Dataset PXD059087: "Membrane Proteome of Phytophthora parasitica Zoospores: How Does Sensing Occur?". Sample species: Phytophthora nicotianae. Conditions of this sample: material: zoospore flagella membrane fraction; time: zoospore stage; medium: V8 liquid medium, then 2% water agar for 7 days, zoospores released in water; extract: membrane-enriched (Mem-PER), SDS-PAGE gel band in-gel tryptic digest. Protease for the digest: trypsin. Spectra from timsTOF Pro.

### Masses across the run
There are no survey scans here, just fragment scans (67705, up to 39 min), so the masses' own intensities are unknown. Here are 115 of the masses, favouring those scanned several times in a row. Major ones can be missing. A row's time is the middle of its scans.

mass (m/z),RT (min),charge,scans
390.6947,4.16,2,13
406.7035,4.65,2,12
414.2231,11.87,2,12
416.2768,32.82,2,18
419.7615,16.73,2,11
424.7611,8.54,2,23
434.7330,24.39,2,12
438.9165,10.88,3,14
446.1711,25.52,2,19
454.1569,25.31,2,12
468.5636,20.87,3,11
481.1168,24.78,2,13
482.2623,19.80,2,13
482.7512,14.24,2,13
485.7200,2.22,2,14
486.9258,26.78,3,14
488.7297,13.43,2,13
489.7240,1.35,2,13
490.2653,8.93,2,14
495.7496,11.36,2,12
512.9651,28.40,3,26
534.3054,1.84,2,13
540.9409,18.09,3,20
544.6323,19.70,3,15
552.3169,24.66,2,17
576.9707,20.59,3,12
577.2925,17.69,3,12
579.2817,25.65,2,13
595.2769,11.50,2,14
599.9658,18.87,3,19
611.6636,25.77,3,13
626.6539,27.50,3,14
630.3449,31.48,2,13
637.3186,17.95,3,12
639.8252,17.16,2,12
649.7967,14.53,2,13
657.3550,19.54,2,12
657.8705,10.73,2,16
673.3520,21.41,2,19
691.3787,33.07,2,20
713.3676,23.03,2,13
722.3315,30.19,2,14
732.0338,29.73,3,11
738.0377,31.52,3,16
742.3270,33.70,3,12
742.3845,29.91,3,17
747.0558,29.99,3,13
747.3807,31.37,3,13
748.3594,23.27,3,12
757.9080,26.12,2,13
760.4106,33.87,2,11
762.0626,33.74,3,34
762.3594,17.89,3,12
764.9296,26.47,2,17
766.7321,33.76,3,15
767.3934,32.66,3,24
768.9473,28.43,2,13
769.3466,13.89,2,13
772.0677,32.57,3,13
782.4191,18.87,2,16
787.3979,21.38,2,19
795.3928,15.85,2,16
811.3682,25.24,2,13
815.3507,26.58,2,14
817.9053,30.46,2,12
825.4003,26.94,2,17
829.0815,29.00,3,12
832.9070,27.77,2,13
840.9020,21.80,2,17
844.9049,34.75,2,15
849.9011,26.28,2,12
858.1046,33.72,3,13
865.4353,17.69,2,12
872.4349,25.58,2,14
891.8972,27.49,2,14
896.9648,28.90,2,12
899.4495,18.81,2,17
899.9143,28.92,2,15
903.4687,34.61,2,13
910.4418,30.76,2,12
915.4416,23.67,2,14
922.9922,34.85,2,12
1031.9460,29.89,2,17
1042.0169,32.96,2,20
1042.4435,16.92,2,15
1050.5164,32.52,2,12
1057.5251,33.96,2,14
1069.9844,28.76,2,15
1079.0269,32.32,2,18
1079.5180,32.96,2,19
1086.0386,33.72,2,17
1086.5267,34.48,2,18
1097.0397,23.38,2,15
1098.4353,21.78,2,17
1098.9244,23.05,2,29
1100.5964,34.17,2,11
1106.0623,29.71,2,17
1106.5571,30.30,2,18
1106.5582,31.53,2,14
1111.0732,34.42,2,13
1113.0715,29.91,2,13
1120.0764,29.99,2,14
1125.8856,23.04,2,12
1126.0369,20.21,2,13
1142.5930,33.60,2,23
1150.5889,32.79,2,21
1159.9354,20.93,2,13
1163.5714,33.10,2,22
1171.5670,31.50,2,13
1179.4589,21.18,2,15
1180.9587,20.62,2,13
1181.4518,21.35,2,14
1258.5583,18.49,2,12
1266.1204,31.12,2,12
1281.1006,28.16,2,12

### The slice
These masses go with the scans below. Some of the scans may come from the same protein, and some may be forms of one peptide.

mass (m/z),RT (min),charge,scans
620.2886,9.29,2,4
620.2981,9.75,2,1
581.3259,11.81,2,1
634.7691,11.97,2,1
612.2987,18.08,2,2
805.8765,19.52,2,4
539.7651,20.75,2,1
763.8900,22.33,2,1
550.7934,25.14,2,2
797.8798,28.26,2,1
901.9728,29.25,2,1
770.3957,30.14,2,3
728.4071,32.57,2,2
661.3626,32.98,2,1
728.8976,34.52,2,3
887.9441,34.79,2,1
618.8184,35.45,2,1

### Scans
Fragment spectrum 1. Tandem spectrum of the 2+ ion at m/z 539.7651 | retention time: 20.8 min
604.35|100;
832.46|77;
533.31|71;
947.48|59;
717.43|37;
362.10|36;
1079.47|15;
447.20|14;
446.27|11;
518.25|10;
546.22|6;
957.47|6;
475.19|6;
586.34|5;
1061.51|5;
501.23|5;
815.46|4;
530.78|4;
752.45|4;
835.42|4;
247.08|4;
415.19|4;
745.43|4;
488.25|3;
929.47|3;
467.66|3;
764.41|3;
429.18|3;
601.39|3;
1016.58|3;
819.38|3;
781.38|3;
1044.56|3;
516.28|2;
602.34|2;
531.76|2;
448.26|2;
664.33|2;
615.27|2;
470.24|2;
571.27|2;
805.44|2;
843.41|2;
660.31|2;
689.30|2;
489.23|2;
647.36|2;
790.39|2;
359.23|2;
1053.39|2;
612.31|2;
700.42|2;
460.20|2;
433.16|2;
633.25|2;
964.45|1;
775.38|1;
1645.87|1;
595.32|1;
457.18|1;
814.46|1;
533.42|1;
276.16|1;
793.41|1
Match: MDDLASGLTR
Probability: 99%
Peaks accounted for:
mz,ion
247.08,b2
276.16,y2
362.10,b3
446.27,y4
457.18,b4-H2O
475.19,b4
516.28,y5-NH3
533.31,y5
546.22,b5
586.34,y6-H2O
604.35,y6
717.43,y7
814.46,y8-H2O
832.46,y8
929.47,y9-H2O
947.48,y9

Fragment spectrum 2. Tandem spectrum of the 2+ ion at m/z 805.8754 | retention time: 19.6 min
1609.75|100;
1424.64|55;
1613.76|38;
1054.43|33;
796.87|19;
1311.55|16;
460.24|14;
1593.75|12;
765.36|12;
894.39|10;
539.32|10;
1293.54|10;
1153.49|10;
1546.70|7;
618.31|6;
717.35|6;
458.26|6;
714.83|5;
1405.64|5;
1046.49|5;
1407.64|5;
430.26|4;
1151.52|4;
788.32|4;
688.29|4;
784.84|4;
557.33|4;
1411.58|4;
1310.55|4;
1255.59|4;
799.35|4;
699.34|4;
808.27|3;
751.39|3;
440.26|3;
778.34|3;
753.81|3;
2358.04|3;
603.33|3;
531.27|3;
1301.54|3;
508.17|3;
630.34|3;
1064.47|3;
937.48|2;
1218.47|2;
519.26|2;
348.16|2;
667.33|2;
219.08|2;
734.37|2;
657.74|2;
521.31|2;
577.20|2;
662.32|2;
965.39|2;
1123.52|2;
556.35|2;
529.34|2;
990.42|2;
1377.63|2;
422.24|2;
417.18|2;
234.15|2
Match: SVLGTVC(cam)EM(ox)ASPESK
Probability: 99%
Peaks accounted for:
mz,ion
234.15,y2
440.26,b5-H2O
458.26,b5
460.24,y4
529.34,a6
539.32,b6-H2O
557.33,b6
618.31,y6
699.34,b7-H2O
717.35,b7
765.36,y7
796.87,precursor-H2O^2
894.39,y8
990.42,y9-CH4SO
1054.43,y9
1064.47,b10
1123.52,a11
1151.52,b11
1153.49,y10
1293.54,y12-H2O
1311.55,y12
1424.64,y13

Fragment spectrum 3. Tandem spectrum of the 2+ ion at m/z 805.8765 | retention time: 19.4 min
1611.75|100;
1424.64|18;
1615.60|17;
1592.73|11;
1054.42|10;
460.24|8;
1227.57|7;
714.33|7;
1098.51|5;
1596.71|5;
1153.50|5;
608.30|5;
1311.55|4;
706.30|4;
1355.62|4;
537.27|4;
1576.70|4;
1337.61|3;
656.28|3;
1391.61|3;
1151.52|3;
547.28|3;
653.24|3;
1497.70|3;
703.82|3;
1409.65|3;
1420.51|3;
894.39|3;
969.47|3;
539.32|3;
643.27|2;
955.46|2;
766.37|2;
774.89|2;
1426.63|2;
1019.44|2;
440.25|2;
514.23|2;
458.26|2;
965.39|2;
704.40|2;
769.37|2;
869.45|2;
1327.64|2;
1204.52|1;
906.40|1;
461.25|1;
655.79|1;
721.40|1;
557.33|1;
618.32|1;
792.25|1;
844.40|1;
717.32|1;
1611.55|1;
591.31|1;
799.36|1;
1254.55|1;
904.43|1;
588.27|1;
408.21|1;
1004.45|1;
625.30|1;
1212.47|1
Same precursor as scan 2 and at about the same time. Recurring here: scan 2's b11, y4, y6, y8, y9, y10, y12 and y13.
Match: SVLGTVC(cam)EM(ox)ASPESK
Probability: 99%
Peaks accounted for:
mz,ion
440.25,b5-H2O
458.26,b5
460.24,y4
539.32,b6-H2O
547.28,y5
557.33,b6
618.32,y6
656.28,y12^2
703.82,y13-H2O^2
894.39,y8
1054.42,y9
1151.52,b11
1153.50,y10
1254.55,y11
1311.55,y12
1424.64,y13
Probable co-eluting peptide: NAAQEETM(ox)IAEFNK, 2+, precursor 806.38. Ions: b5 514.23, y4 537.27, y5 608.30, b6 643.27, y8 969.47, y9 1098.51, b11 1204.52, y10 1227.57, y11 1355.62, y13 1497.70

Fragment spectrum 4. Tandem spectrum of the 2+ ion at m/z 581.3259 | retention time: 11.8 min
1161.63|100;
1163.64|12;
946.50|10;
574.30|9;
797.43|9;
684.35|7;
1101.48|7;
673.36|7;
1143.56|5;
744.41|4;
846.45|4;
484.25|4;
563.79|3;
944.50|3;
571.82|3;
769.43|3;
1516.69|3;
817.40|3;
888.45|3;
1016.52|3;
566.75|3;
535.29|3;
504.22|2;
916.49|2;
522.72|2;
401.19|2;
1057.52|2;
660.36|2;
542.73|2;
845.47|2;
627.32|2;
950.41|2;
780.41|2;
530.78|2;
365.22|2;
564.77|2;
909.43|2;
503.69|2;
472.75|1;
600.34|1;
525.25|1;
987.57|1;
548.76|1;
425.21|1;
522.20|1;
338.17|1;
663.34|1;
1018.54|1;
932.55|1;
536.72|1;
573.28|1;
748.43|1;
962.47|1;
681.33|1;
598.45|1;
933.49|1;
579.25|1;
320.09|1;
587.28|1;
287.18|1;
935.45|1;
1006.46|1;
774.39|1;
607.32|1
Match: RQENVGIFAK
Probability: 75%
Peaks accounted for:
mz,ion
365.22,y3
472.75,b8^2
627.32,b5
684.35,b6
769.43,a7
797.43,b7
944.50,b8

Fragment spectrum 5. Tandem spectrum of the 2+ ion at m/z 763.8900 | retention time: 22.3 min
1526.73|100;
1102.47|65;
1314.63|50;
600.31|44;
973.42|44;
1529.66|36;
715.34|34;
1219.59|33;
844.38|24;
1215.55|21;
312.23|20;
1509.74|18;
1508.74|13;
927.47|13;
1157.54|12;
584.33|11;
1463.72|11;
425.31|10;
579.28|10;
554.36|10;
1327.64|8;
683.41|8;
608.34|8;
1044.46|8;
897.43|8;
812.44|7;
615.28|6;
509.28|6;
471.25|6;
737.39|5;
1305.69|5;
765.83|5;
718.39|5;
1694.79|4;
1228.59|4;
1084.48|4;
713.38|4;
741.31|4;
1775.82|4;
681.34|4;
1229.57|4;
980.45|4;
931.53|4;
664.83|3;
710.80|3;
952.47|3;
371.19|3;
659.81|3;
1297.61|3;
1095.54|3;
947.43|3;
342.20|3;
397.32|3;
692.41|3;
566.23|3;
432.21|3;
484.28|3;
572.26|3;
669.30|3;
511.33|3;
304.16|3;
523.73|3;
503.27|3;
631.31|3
Match: VIVIEEEDPAQER
Probability: 99%
Peaks accounted for:
mz,ion
304.16,y2
312.23,b3
397.32,a4
425.31,b4
471.25,int(VIEE)
554.36,b5
600.31,y5
683.41,b6
715.34,y6
812.44,b7
844.38,y7
927.47,b8
973.42,y8
1102.47,y9
1215.55,y10
1297.61,y11-NH3
1314.63,y11
Probable co-eluting peptide: EAVALM(ox)C(cam)EVQAYK, 2+, precursor 764.37. Ions: b4 371.19, y4 509.28, b6 631.31, y6 737.39, y9 1157.54, y11 1327.64

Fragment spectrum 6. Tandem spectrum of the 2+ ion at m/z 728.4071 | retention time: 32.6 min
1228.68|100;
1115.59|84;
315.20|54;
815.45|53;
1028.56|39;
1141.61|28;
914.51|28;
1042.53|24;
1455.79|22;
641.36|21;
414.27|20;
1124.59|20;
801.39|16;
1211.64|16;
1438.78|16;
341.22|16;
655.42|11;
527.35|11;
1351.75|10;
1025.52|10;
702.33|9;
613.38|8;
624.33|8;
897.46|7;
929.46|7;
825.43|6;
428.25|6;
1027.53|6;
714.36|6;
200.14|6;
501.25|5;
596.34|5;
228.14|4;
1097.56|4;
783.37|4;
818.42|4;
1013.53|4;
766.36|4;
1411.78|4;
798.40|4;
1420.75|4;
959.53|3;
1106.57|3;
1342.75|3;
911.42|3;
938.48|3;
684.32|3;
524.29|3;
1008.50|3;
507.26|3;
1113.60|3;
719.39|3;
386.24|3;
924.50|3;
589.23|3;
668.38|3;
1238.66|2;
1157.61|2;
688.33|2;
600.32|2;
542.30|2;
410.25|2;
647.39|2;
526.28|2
Match: NILSNVC(cam)QLVPAK
Probability: 99%
Peaks accounted for:
mz,ion
200.14,a2
228.14,b2
315.20,y3
341.22,b3
410.25,b4-H2O
414.27,y4
428.25,b4
501.25,int(VC(cam)QL)
524.29,b5-H2O
527.35,y5
542.30,b5
624.33,b6-NH3
641.36,b6
655.42,y6
719.39,precursor-H2O^2
783.37,b7-H2O
801.39,b7
815.45,y7
914.51,y8
929.46,b8
1025.52,b9-NH3
1028.56,y9
1042.53,b9
1097.56,y10-H2O
1113.60,a10
1115.59,y10
1124.59,b10-NH3
1141.61,b10
1211.64,y11-NH3
1228.68,y11
1238.66,b11

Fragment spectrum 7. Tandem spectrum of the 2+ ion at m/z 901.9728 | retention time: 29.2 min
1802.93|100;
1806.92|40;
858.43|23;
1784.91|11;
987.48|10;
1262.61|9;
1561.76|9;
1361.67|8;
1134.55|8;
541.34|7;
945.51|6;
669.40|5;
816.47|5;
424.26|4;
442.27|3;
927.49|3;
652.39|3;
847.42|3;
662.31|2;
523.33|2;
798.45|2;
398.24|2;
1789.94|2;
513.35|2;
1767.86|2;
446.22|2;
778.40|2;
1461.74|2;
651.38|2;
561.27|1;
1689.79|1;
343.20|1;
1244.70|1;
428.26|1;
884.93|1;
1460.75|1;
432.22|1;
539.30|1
Match: LQTVVQFEPVTEEQR
Probability: 99%
Peaks accounted for:
mz,ion
343.20,b3
424.26,b4-H2O
432.22,y3
442.27,b4
523.33,b5-H2O
541.34,b5
561.27,y4
651.38,b6-H2O
662.31,y5
669.40,b6
798.45,b7-H2O
816.47,b7
858.43,y7
927.49,b8-H2O
945.51,b8
987.48,y8
1134.55,y9
1262.61,y10
1361.67,y11
1460.75,y12
1561.76,y13
1802.93,precursor

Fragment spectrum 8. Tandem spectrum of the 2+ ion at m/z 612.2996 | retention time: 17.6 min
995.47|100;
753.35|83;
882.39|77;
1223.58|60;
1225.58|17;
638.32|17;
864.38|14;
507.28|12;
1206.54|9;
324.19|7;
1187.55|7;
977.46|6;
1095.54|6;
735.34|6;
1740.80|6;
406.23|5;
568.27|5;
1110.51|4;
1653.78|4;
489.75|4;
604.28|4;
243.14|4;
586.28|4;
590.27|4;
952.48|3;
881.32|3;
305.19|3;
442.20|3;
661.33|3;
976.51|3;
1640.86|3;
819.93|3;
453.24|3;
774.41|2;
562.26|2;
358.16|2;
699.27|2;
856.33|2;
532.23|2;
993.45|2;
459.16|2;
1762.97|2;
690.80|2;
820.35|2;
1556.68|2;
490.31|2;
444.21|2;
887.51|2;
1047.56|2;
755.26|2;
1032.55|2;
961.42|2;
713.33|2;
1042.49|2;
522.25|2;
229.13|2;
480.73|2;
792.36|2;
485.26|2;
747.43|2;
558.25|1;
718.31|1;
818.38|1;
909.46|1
Match: EVLEDMTTTGK
Probability: 99%
Peaks accounted for:
mz,ion
243.14,int(LE)
305.19,y3
324.19,b3-H2O
358.16,int(LED)
406.23,y4
453.24,b4-H2O
507.28,y5
568.27,b5-H2O
586.28,b5
638.32,y6
735.34,y7-H2O
753.35,y7
864.38,y8-H2O
882.39,y8
977.46,y9-H2O
995.47,y9
1223.58,precursor

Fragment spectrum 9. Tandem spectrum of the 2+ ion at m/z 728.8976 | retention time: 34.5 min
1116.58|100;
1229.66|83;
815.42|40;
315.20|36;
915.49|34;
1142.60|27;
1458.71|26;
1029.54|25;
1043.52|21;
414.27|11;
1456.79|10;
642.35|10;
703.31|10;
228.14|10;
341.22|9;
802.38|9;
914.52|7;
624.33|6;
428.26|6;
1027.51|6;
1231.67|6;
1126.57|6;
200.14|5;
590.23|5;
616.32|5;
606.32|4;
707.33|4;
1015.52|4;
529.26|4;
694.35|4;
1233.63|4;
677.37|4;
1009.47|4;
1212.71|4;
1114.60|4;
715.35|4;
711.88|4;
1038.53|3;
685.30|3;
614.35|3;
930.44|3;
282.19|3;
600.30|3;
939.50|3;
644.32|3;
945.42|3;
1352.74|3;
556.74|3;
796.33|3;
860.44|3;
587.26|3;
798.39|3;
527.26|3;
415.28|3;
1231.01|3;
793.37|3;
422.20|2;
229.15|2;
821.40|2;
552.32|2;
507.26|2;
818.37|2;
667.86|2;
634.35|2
Compared with scan 6, the neutral mass is about 0.98 Da heavier. Recurring here: scan 6's b2, b3, b4, y3, y4 and y8. Shifted by that mass: scan 6's b6 to 642.35, b7 to 802.38, b8 to 930.44, b9 to 1043.52, b10 to 1142.60.
Match: NILSN(deam)VC(cam)QLVPAK
Probability: 95%
Peaks accounted for:
mz,ion
200.14,a2
228.14,b2
315.20,y3
341.22,b3
414.27,y4
428.26,b4
606.32,y11-H2O^2
614.35,a6
624.33,b6-H2O
642.35,b6
802.38,b7
914.52,y8
930.44,b8
1029.54,y9
1043.52,b9
1114.60,a10
1116.58,y10
1142.60,b10
1229.66,y11
1456.79,precursor

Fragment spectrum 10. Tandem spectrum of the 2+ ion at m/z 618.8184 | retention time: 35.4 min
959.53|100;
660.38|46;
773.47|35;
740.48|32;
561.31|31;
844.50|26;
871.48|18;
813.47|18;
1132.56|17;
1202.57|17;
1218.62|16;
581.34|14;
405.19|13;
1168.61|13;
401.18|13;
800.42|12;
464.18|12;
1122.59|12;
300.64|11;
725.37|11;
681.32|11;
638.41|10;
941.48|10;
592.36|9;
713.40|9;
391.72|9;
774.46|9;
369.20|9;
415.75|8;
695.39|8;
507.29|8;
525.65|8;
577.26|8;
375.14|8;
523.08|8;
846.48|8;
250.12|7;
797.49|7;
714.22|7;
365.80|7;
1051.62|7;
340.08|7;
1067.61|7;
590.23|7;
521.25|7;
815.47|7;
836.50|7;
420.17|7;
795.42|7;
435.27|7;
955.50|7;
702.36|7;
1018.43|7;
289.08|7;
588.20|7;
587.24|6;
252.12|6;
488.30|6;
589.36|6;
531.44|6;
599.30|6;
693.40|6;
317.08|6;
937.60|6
Match: NYDAIVDWLK
Probability: 99%
Peaks accounted for:
mz,ion
250.12,a2
375.14,b3-H2O
401.18,int(VDW)
464.18,b4
561.31,y4
577.26,b5
660.38,y5
773.47,y6
844.50,y7
959.53,y8
1122.59,y9

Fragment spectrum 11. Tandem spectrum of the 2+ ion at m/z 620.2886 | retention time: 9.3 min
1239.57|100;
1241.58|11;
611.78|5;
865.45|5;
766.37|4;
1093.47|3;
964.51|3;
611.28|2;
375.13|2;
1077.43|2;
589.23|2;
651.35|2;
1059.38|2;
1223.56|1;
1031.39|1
Match: C(cam)DVVDKNFDK
Probability: 99%
Peaks accounted for:
mz,ion
375.13,b3
589.23,b5
611.28,precursor-H2O^2
611.78,precursor-NH3^2
651.35,y5
766.37,y6
865.45,y7
964.51,y8
1093.47,b9
1239.57,precursor

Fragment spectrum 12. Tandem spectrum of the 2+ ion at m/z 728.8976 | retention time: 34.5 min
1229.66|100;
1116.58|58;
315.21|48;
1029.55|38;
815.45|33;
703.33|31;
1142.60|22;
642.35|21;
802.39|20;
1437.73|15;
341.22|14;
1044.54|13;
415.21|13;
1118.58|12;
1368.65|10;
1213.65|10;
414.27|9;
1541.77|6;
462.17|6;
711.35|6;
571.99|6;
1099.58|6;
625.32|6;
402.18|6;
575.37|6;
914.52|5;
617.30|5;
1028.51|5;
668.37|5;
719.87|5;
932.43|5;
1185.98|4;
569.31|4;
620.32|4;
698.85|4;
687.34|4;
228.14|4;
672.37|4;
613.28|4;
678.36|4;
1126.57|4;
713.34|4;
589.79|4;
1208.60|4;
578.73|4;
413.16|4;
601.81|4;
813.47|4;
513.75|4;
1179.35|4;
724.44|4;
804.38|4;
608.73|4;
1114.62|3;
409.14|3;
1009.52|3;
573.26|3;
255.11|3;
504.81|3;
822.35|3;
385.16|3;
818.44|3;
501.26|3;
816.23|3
The same precursor as scan 9 and at about the same time. The peaks in common include that scan's b7, b10, y3, y4, y8, y9, y10 and y11.
Match: NILSN(deam)VC(cam)QLVPAK
Probability: 99%
Peaks accounted for:
mz,ion
228.14,b2
315.21,y3
341.22,b3
414.27,y4
625.32,b6-NH3
642.35,b6
802.39,b7
815.45,y7
914.52,y8
1029.55,y9
1116.58,y10
1142.60,b10
1229.66,y11

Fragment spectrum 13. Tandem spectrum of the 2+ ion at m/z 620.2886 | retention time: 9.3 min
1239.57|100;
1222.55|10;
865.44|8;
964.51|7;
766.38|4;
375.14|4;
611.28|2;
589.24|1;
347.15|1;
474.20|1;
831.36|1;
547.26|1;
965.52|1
The same precursor as scan 11 and at about the same time. Shared peaks include scan 11's b3, b5, y6, y7 and y8.
Match: C(cam)DVVDKNFDK
Probability: 99%
Peaks accounted for:
mz,ion
375.14,b3
474.20,b4
589.24,b5
611.28,precursor-H2O^2
766.38,y6
831.36,b7
865.44,y7
964.51,y8
1239.57,precursor

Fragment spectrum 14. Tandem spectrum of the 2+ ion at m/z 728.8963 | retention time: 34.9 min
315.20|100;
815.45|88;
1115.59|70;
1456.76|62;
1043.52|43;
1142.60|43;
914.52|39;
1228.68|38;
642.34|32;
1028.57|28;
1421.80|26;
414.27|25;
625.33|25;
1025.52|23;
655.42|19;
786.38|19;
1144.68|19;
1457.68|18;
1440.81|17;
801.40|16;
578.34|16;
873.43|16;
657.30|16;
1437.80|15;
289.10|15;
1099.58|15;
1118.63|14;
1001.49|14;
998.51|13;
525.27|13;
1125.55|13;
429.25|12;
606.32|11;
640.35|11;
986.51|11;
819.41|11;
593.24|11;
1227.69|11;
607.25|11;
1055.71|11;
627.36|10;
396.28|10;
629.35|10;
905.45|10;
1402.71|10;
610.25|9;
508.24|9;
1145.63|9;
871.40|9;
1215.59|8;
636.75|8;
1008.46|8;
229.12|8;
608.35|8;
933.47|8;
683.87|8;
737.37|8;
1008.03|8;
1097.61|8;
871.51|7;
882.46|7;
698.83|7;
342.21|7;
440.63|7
The same precursor as scan 9 and at about the same time. A modification may sit on another residue here, which would move the fragments between the two sites. The peaks in common include scan 9's b6, b9, b10, y3, y4 and y8.
Match: N(deam)ILSNVC(cam)QLVPAK
Probability: 98%
Peaks accounted for:
mz,ion
229.12,b2
289.10,int(C(cam)Q)
315.20,y3
342.21,b3
414.27,y4
525.27,b5-H2O
606.32,y11-NH3^2
625.33,b6-NH3
642.34,b6
655.42,y6
815.45,y7
914.52,y8
1025.52,b9-H2O
1028.57,y9
1043.52,b9
1115.59,y10
1125.55,b10-NH3
1142.60,b10
1228.68,y11

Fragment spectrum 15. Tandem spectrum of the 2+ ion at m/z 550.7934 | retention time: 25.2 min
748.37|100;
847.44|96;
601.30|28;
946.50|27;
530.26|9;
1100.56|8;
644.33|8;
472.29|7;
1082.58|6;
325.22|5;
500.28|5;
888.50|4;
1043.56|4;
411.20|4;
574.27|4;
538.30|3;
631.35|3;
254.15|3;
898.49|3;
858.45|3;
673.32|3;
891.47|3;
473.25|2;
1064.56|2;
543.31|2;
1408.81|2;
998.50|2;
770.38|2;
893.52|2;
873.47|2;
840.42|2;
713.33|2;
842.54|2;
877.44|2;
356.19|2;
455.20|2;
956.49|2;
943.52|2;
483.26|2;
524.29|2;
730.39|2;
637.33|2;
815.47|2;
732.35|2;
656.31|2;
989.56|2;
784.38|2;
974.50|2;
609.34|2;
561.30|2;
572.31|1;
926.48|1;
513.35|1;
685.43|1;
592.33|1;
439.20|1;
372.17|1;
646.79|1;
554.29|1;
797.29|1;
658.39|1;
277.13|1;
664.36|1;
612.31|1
Match: GPVVFAGYYK
Probability: 99%
Peaks accounted for:
mz,ion
254.15,b3
455.20,int(AGYY)
473.25,y3
500.28,b5
530.26,y4
601.30,y5
748.37,y6
847.44,y7
946.50,y8
1043.56,y9

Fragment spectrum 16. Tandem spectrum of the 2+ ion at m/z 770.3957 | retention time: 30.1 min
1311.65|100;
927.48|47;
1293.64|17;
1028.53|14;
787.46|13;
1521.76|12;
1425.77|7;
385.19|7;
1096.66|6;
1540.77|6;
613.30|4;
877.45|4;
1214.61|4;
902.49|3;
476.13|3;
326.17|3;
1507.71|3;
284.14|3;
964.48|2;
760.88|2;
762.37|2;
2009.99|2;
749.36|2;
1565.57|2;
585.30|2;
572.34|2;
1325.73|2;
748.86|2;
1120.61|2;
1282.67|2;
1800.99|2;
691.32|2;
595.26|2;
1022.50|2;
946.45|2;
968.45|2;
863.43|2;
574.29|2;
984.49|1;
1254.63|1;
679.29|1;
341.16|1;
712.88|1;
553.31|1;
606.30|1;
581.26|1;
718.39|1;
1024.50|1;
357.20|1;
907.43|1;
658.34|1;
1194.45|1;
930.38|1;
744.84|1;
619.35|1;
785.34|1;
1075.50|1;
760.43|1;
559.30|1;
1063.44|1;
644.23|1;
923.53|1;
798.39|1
Match: DLPWTPEEPQTVK
Probability: 99%
Peaks accounted for:
mz,ion
326.17,b3
385.19,int(PWT)
572.34,y5
581.26,int(PEEPQ)
585.30,a5
613.30,b5
712.88,y12^2
927.48,y8
968.45,b8
1028.53,y9
1214.61,y10
1293.64,y11-H2O
1311.65,y11

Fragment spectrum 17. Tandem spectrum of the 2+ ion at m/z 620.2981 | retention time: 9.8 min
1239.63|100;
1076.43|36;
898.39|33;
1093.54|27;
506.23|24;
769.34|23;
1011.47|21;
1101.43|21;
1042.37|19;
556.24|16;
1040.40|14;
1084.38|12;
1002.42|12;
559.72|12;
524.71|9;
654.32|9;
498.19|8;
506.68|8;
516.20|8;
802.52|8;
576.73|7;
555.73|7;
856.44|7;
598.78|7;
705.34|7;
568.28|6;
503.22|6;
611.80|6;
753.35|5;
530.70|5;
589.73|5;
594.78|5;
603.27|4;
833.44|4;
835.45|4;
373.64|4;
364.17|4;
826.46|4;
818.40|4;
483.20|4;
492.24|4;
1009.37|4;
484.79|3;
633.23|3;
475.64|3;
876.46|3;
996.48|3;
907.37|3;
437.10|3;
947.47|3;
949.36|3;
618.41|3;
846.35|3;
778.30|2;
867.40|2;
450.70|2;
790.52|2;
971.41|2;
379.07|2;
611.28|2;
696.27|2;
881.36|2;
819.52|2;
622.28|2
Relative to scan 8, this peptide measures about 16.00 Da heavier. Moved by the same mass: that scan's y6 to 654.32, y7 to 769.34, y8 to 898.39, y9 to 1011.47.
Match: EVLEDM(ox)TTTGK
Probability: 90%
Peaks accounted for:
mz,ion
506.23,y9^2
611.28,precursor-H2O^2
654.32,y6
705.34,y7-CH4SO
769.34,y7
881.36,y8-NH3
898.39,y8
947.47,y9-CH4SO
1011.47,y9

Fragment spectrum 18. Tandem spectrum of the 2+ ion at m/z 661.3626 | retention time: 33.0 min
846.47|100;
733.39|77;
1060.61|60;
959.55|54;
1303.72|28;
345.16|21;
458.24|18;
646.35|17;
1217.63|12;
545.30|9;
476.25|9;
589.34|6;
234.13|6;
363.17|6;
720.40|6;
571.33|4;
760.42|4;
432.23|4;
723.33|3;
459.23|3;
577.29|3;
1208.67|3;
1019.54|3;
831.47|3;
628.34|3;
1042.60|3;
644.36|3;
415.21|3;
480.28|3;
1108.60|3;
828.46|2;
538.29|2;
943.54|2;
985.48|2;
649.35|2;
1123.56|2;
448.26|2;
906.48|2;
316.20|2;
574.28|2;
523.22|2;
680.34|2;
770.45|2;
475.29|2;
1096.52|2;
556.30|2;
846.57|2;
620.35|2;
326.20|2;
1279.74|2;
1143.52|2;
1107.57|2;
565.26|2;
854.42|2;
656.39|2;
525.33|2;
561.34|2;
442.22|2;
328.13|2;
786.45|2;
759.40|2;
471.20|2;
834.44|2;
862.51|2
Match: NFTIISTLAGER
Probability: 99%
Peaks accounted for:
mz,ion
234.13,a2
345.16,b3-H2O
363.17,b3
432.23,y4
448.26,a4
458.24,b4-H2O
459.23,b4-NH3
475.29,int(FTII)
476.25,b4
480.28,y9^2
545.30,y5
561.34,a5
571.33,b5-H2O
589.34,b5
628.34,y6-H2O
646.35,y6
733.39,y7
759.40,b7-H2O
828.46,y8-H2O
846.47,y8
943.54,b9-H2O
959.55,y9
1042.60,y10-H2O
1060.61,y10

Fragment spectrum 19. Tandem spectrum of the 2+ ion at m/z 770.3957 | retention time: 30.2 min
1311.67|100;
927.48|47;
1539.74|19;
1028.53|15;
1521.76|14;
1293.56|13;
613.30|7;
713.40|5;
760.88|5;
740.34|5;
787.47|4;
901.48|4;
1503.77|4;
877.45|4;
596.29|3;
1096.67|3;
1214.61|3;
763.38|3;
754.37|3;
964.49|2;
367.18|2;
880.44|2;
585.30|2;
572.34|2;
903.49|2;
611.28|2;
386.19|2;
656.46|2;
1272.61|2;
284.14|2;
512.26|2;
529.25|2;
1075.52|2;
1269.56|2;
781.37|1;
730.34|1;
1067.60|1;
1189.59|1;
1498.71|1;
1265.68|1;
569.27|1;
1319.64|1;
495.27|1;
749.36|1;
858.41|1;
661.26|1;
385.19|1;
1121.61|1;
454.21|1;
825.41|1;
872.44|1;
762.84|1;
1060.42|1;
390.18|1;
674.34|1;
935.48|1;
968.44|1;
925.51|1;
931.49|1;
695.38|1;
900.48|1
Same precursor as scan 16 and at about the same time. The peaks in common include that scan's b5, b8, y5, y8, y9, y10 and y11.
Match: DLPWTPEEPQTVK
Probability: 80%
Peaks accounted for:
mz,ion
284.14,int(PW)
367.18,int(PWT-H2O)
385.19,int(PWT)
572.34,y5
585.30,a5
613.30,b5
927.48,y8
968.44,b8
1028.53,y9
1214.61,y10
1311.67,y11

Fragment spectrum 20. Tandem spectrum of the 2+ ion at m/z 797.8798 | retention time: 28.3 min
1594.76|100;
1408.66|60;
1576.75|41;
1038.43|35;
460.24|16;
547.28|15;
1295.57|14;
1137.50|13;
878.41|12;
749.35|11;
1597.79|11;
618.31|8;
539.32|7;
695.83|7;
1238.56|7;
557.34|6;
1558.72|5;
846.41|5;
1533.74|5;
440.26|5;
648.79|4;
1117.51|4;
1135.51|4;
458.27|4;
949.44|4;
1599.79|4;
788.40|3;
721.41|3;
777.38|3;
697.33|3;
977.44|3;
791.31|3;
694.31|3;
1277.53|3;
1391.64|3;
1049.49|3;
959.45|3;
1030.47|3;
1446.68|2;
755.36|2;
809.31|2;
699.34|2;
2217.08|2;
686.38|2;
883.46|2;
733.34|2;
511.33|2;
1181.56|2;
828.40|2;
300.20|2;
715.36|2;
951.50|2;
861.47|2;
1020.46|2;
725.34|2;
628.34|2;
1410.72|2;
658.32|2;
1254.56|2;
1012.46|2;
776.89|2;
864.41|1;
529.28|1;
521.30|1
Relative to scan 2, the neutral mass is about 15.99 Da lighter. The peaks in common include that scan's b6, y4 and y6. Moved by the same mass: scan 2's b11 to 1135.51, y7 to 749.35, y8 to 878.41, y9 to 1038.43, y10 to 1137.50.
Match: SVLGTVC(cam)EMASPESK
Probability: 99%
Peaks accounted for:
mz,ion
300.20,b3
440.26,b5-H2O
460.24,y4
539.32,b6-H2O
547.28,y5
557.34,b6
618.31,y6
695.83,y13-H2O^2
749.35,y7
828.40,b8-H2O
846.41,b8
878.41,y8
959.45,b9-H2O
977.44,b9
1030.47,b10-H2O
1038.43,y9
1117.51,b11-H2O
1135.51,b11
1137.50,y10
1238.56,y11
1295.57,y12
1391.64,y13-NH3
1408.66,y13
1594.76,precursor

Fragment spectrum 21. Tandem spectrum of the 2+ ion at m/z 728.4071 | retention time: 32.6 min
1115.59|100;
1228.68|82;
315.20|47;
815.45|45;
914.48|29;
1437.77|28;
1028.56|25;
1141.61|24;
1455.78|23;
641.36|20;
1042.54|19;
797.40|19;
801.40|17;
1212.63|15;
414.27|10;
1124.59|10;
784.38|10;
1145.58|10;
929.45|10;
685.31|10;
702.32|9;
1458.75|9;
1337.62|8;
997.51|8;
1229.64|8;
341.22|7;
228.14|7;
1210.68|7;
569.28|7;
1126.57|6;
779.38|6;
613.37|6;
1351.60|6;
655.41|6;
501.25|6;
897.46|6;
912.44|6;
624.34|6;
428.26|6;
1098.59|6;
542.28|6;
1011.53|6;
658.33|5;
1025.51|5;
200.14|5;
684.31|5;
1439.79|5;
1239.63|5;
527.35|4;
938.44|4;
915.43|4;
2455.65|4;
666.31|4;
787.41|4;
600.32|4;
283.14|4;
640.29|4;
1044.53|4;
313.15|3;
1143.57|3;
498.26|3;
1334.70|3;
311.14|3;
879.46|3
Same precursor as scan 6 and at about the same time. Recurring here: that scan's y3, y4, y5, y6, y7, y9, y10 and y11.
Match: NILSNVC(cam)QLVPAK
Probability: 99%
Peaks accounted for:
mz,ion
200.14,a2
228.14,b2
315.20,y3
341.22,b3
414.27,y4
501.25,int(VC(cam)QL)
527.35,y5
613.37,a6
624.34,b6-NH3
641.36,b6
655.41,y6
801.40,b7
815.45,y7
929.45,b8
1011.53,y9-NH3
1025.51,b9-NH3
1028.56,y9
1042.54,b9
1115.59,y10
1124.59,b10-NH3
1141.61,b10
1210.68,y11-H2O
1228.68,y11

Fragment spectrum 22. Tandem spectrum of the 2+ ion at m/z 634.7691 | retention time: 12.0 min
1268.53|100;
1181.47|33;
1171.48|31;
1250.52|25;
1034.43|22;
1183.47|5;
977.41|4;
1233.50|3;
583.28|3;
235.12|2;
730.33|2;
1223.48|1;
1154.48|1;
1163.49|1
Match: PHGSC(cam)FFC(cam)TR
Probability: 90%
Peaks accounted for:
mz,ion
730.33,y5
977.41,y7
1034.43,y8
1171.48,y9
1268.53,precursor

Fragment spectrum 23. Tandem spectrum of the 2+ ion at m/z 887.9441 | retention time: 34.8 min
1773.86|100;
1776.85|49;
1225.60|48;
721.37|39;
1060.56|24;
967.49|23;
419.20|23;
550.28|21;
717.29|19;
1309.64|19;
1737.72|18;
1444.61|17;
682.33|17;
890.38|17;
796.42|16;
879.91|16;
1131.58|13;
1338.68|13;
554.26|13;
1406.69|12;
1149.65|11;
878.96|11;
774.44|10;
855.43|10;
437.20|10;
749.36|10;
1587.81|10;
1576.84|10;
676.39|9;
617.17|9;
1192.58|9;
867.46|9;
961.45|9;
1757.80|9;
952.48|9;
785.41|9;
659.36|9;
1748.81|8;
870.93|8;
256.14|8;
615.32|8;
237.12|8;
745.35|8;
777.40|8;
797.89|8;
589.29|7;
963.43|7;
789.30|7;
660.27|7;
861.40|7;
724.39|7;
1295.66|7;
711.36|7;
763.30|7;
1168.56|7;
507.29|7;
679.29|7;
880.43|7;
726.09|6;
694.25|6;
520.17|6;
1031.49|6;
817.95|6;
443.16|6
Match: unidentified

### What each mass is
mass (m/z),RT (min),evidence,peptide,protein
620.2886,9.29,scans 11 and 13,C(cam)DVVDKNFDK,Proactivator polypeptide (A0A0W8C800)
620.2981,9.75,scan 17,EVLEDM(ox)TTTGK,Long-chain-fatty-acid--CoA ligase (W2IPW8)
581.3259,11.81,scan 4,RQENVGIFAK (uncertain),"Long-chain-fatty-acid--CoA ligase (W2IPW8), if the peptide is right"
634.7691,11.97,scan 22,PHGSC(cam)FFC(cam)TR,Proactivator polypeptide (A0A0W8C800)
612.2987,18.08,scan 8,EVLEDMTTTGK,Long-chain-fatty-acid--CoA ligase (W2IPW8)
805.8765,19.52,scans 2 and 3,SVLGTVC(cam)EM(ox)ASPESK,Proactivator polypeptide (A0A0W8C800)
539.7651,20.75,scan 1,MDDLASGLTR,Long-chain-fatty-acid--CoA ligase (W2IPW8)
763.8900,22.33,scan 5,VIVIEEEDPAQER,Proactivator polypeptide (A0A0W8C800)
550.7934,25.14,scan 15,GPVVFAGYYK,Long-chain-fatty-acid--CoA ligase (W2IPW8)
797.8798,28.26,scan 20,SVLGTVC(cam)EMASPESK,Proactivator polypeptide (A0A0W8C800)
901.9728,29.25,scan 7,LQTVVQFEPVTEEQR,Long-chain-fatty-acid--CoA ligase (W2IPW8)
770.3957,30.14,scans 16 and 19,DLPWTPEEPQTVK,Proactivator polypeptide (A0A0W8C800)
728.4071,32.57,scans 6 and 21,NILSNVC(cam)QLVPAK,Proactivator polypeptide (A0A0W8C800)
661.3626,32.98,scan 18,NFTIISTLAGER,Long-chain-fatty-acid--CoA ligase (W2IPW8)
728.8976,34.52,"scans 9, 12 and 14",NILSN(deam)VC(cam)QLVPAK,Proactivator polypeptide (A0A0W8C800)
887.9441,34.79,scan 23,unknown,-
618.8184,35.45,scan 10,NYDAIVDWLK,Proactivator polypeptide (A0A0W8C800)

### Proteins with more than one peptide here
- Scans 1, 7, 8, 15, 17 and 18: 5 peptides of Long-chain-fatty-acid--CoA ligase (AM587_10008701, W2IPW8). These scans cover residues 100-109, 187-201, 258-269, 478-487 and 602-612 of its 666 residues. Scan 4 may belong here too.
- Scans 2, 3, 5, 6, 9, 10, 11, 12, 13, 14, 16, 20, 21 and 22: 7 peptides of Proactivator polypeptide (AM587_10016984, A0A0W8C800). These scans cover residues 80-92, 237-246, 273-285, 327-341, 532-541, 562-574 and 577-586 of its 1134 residues. Scan 19 may belong here too.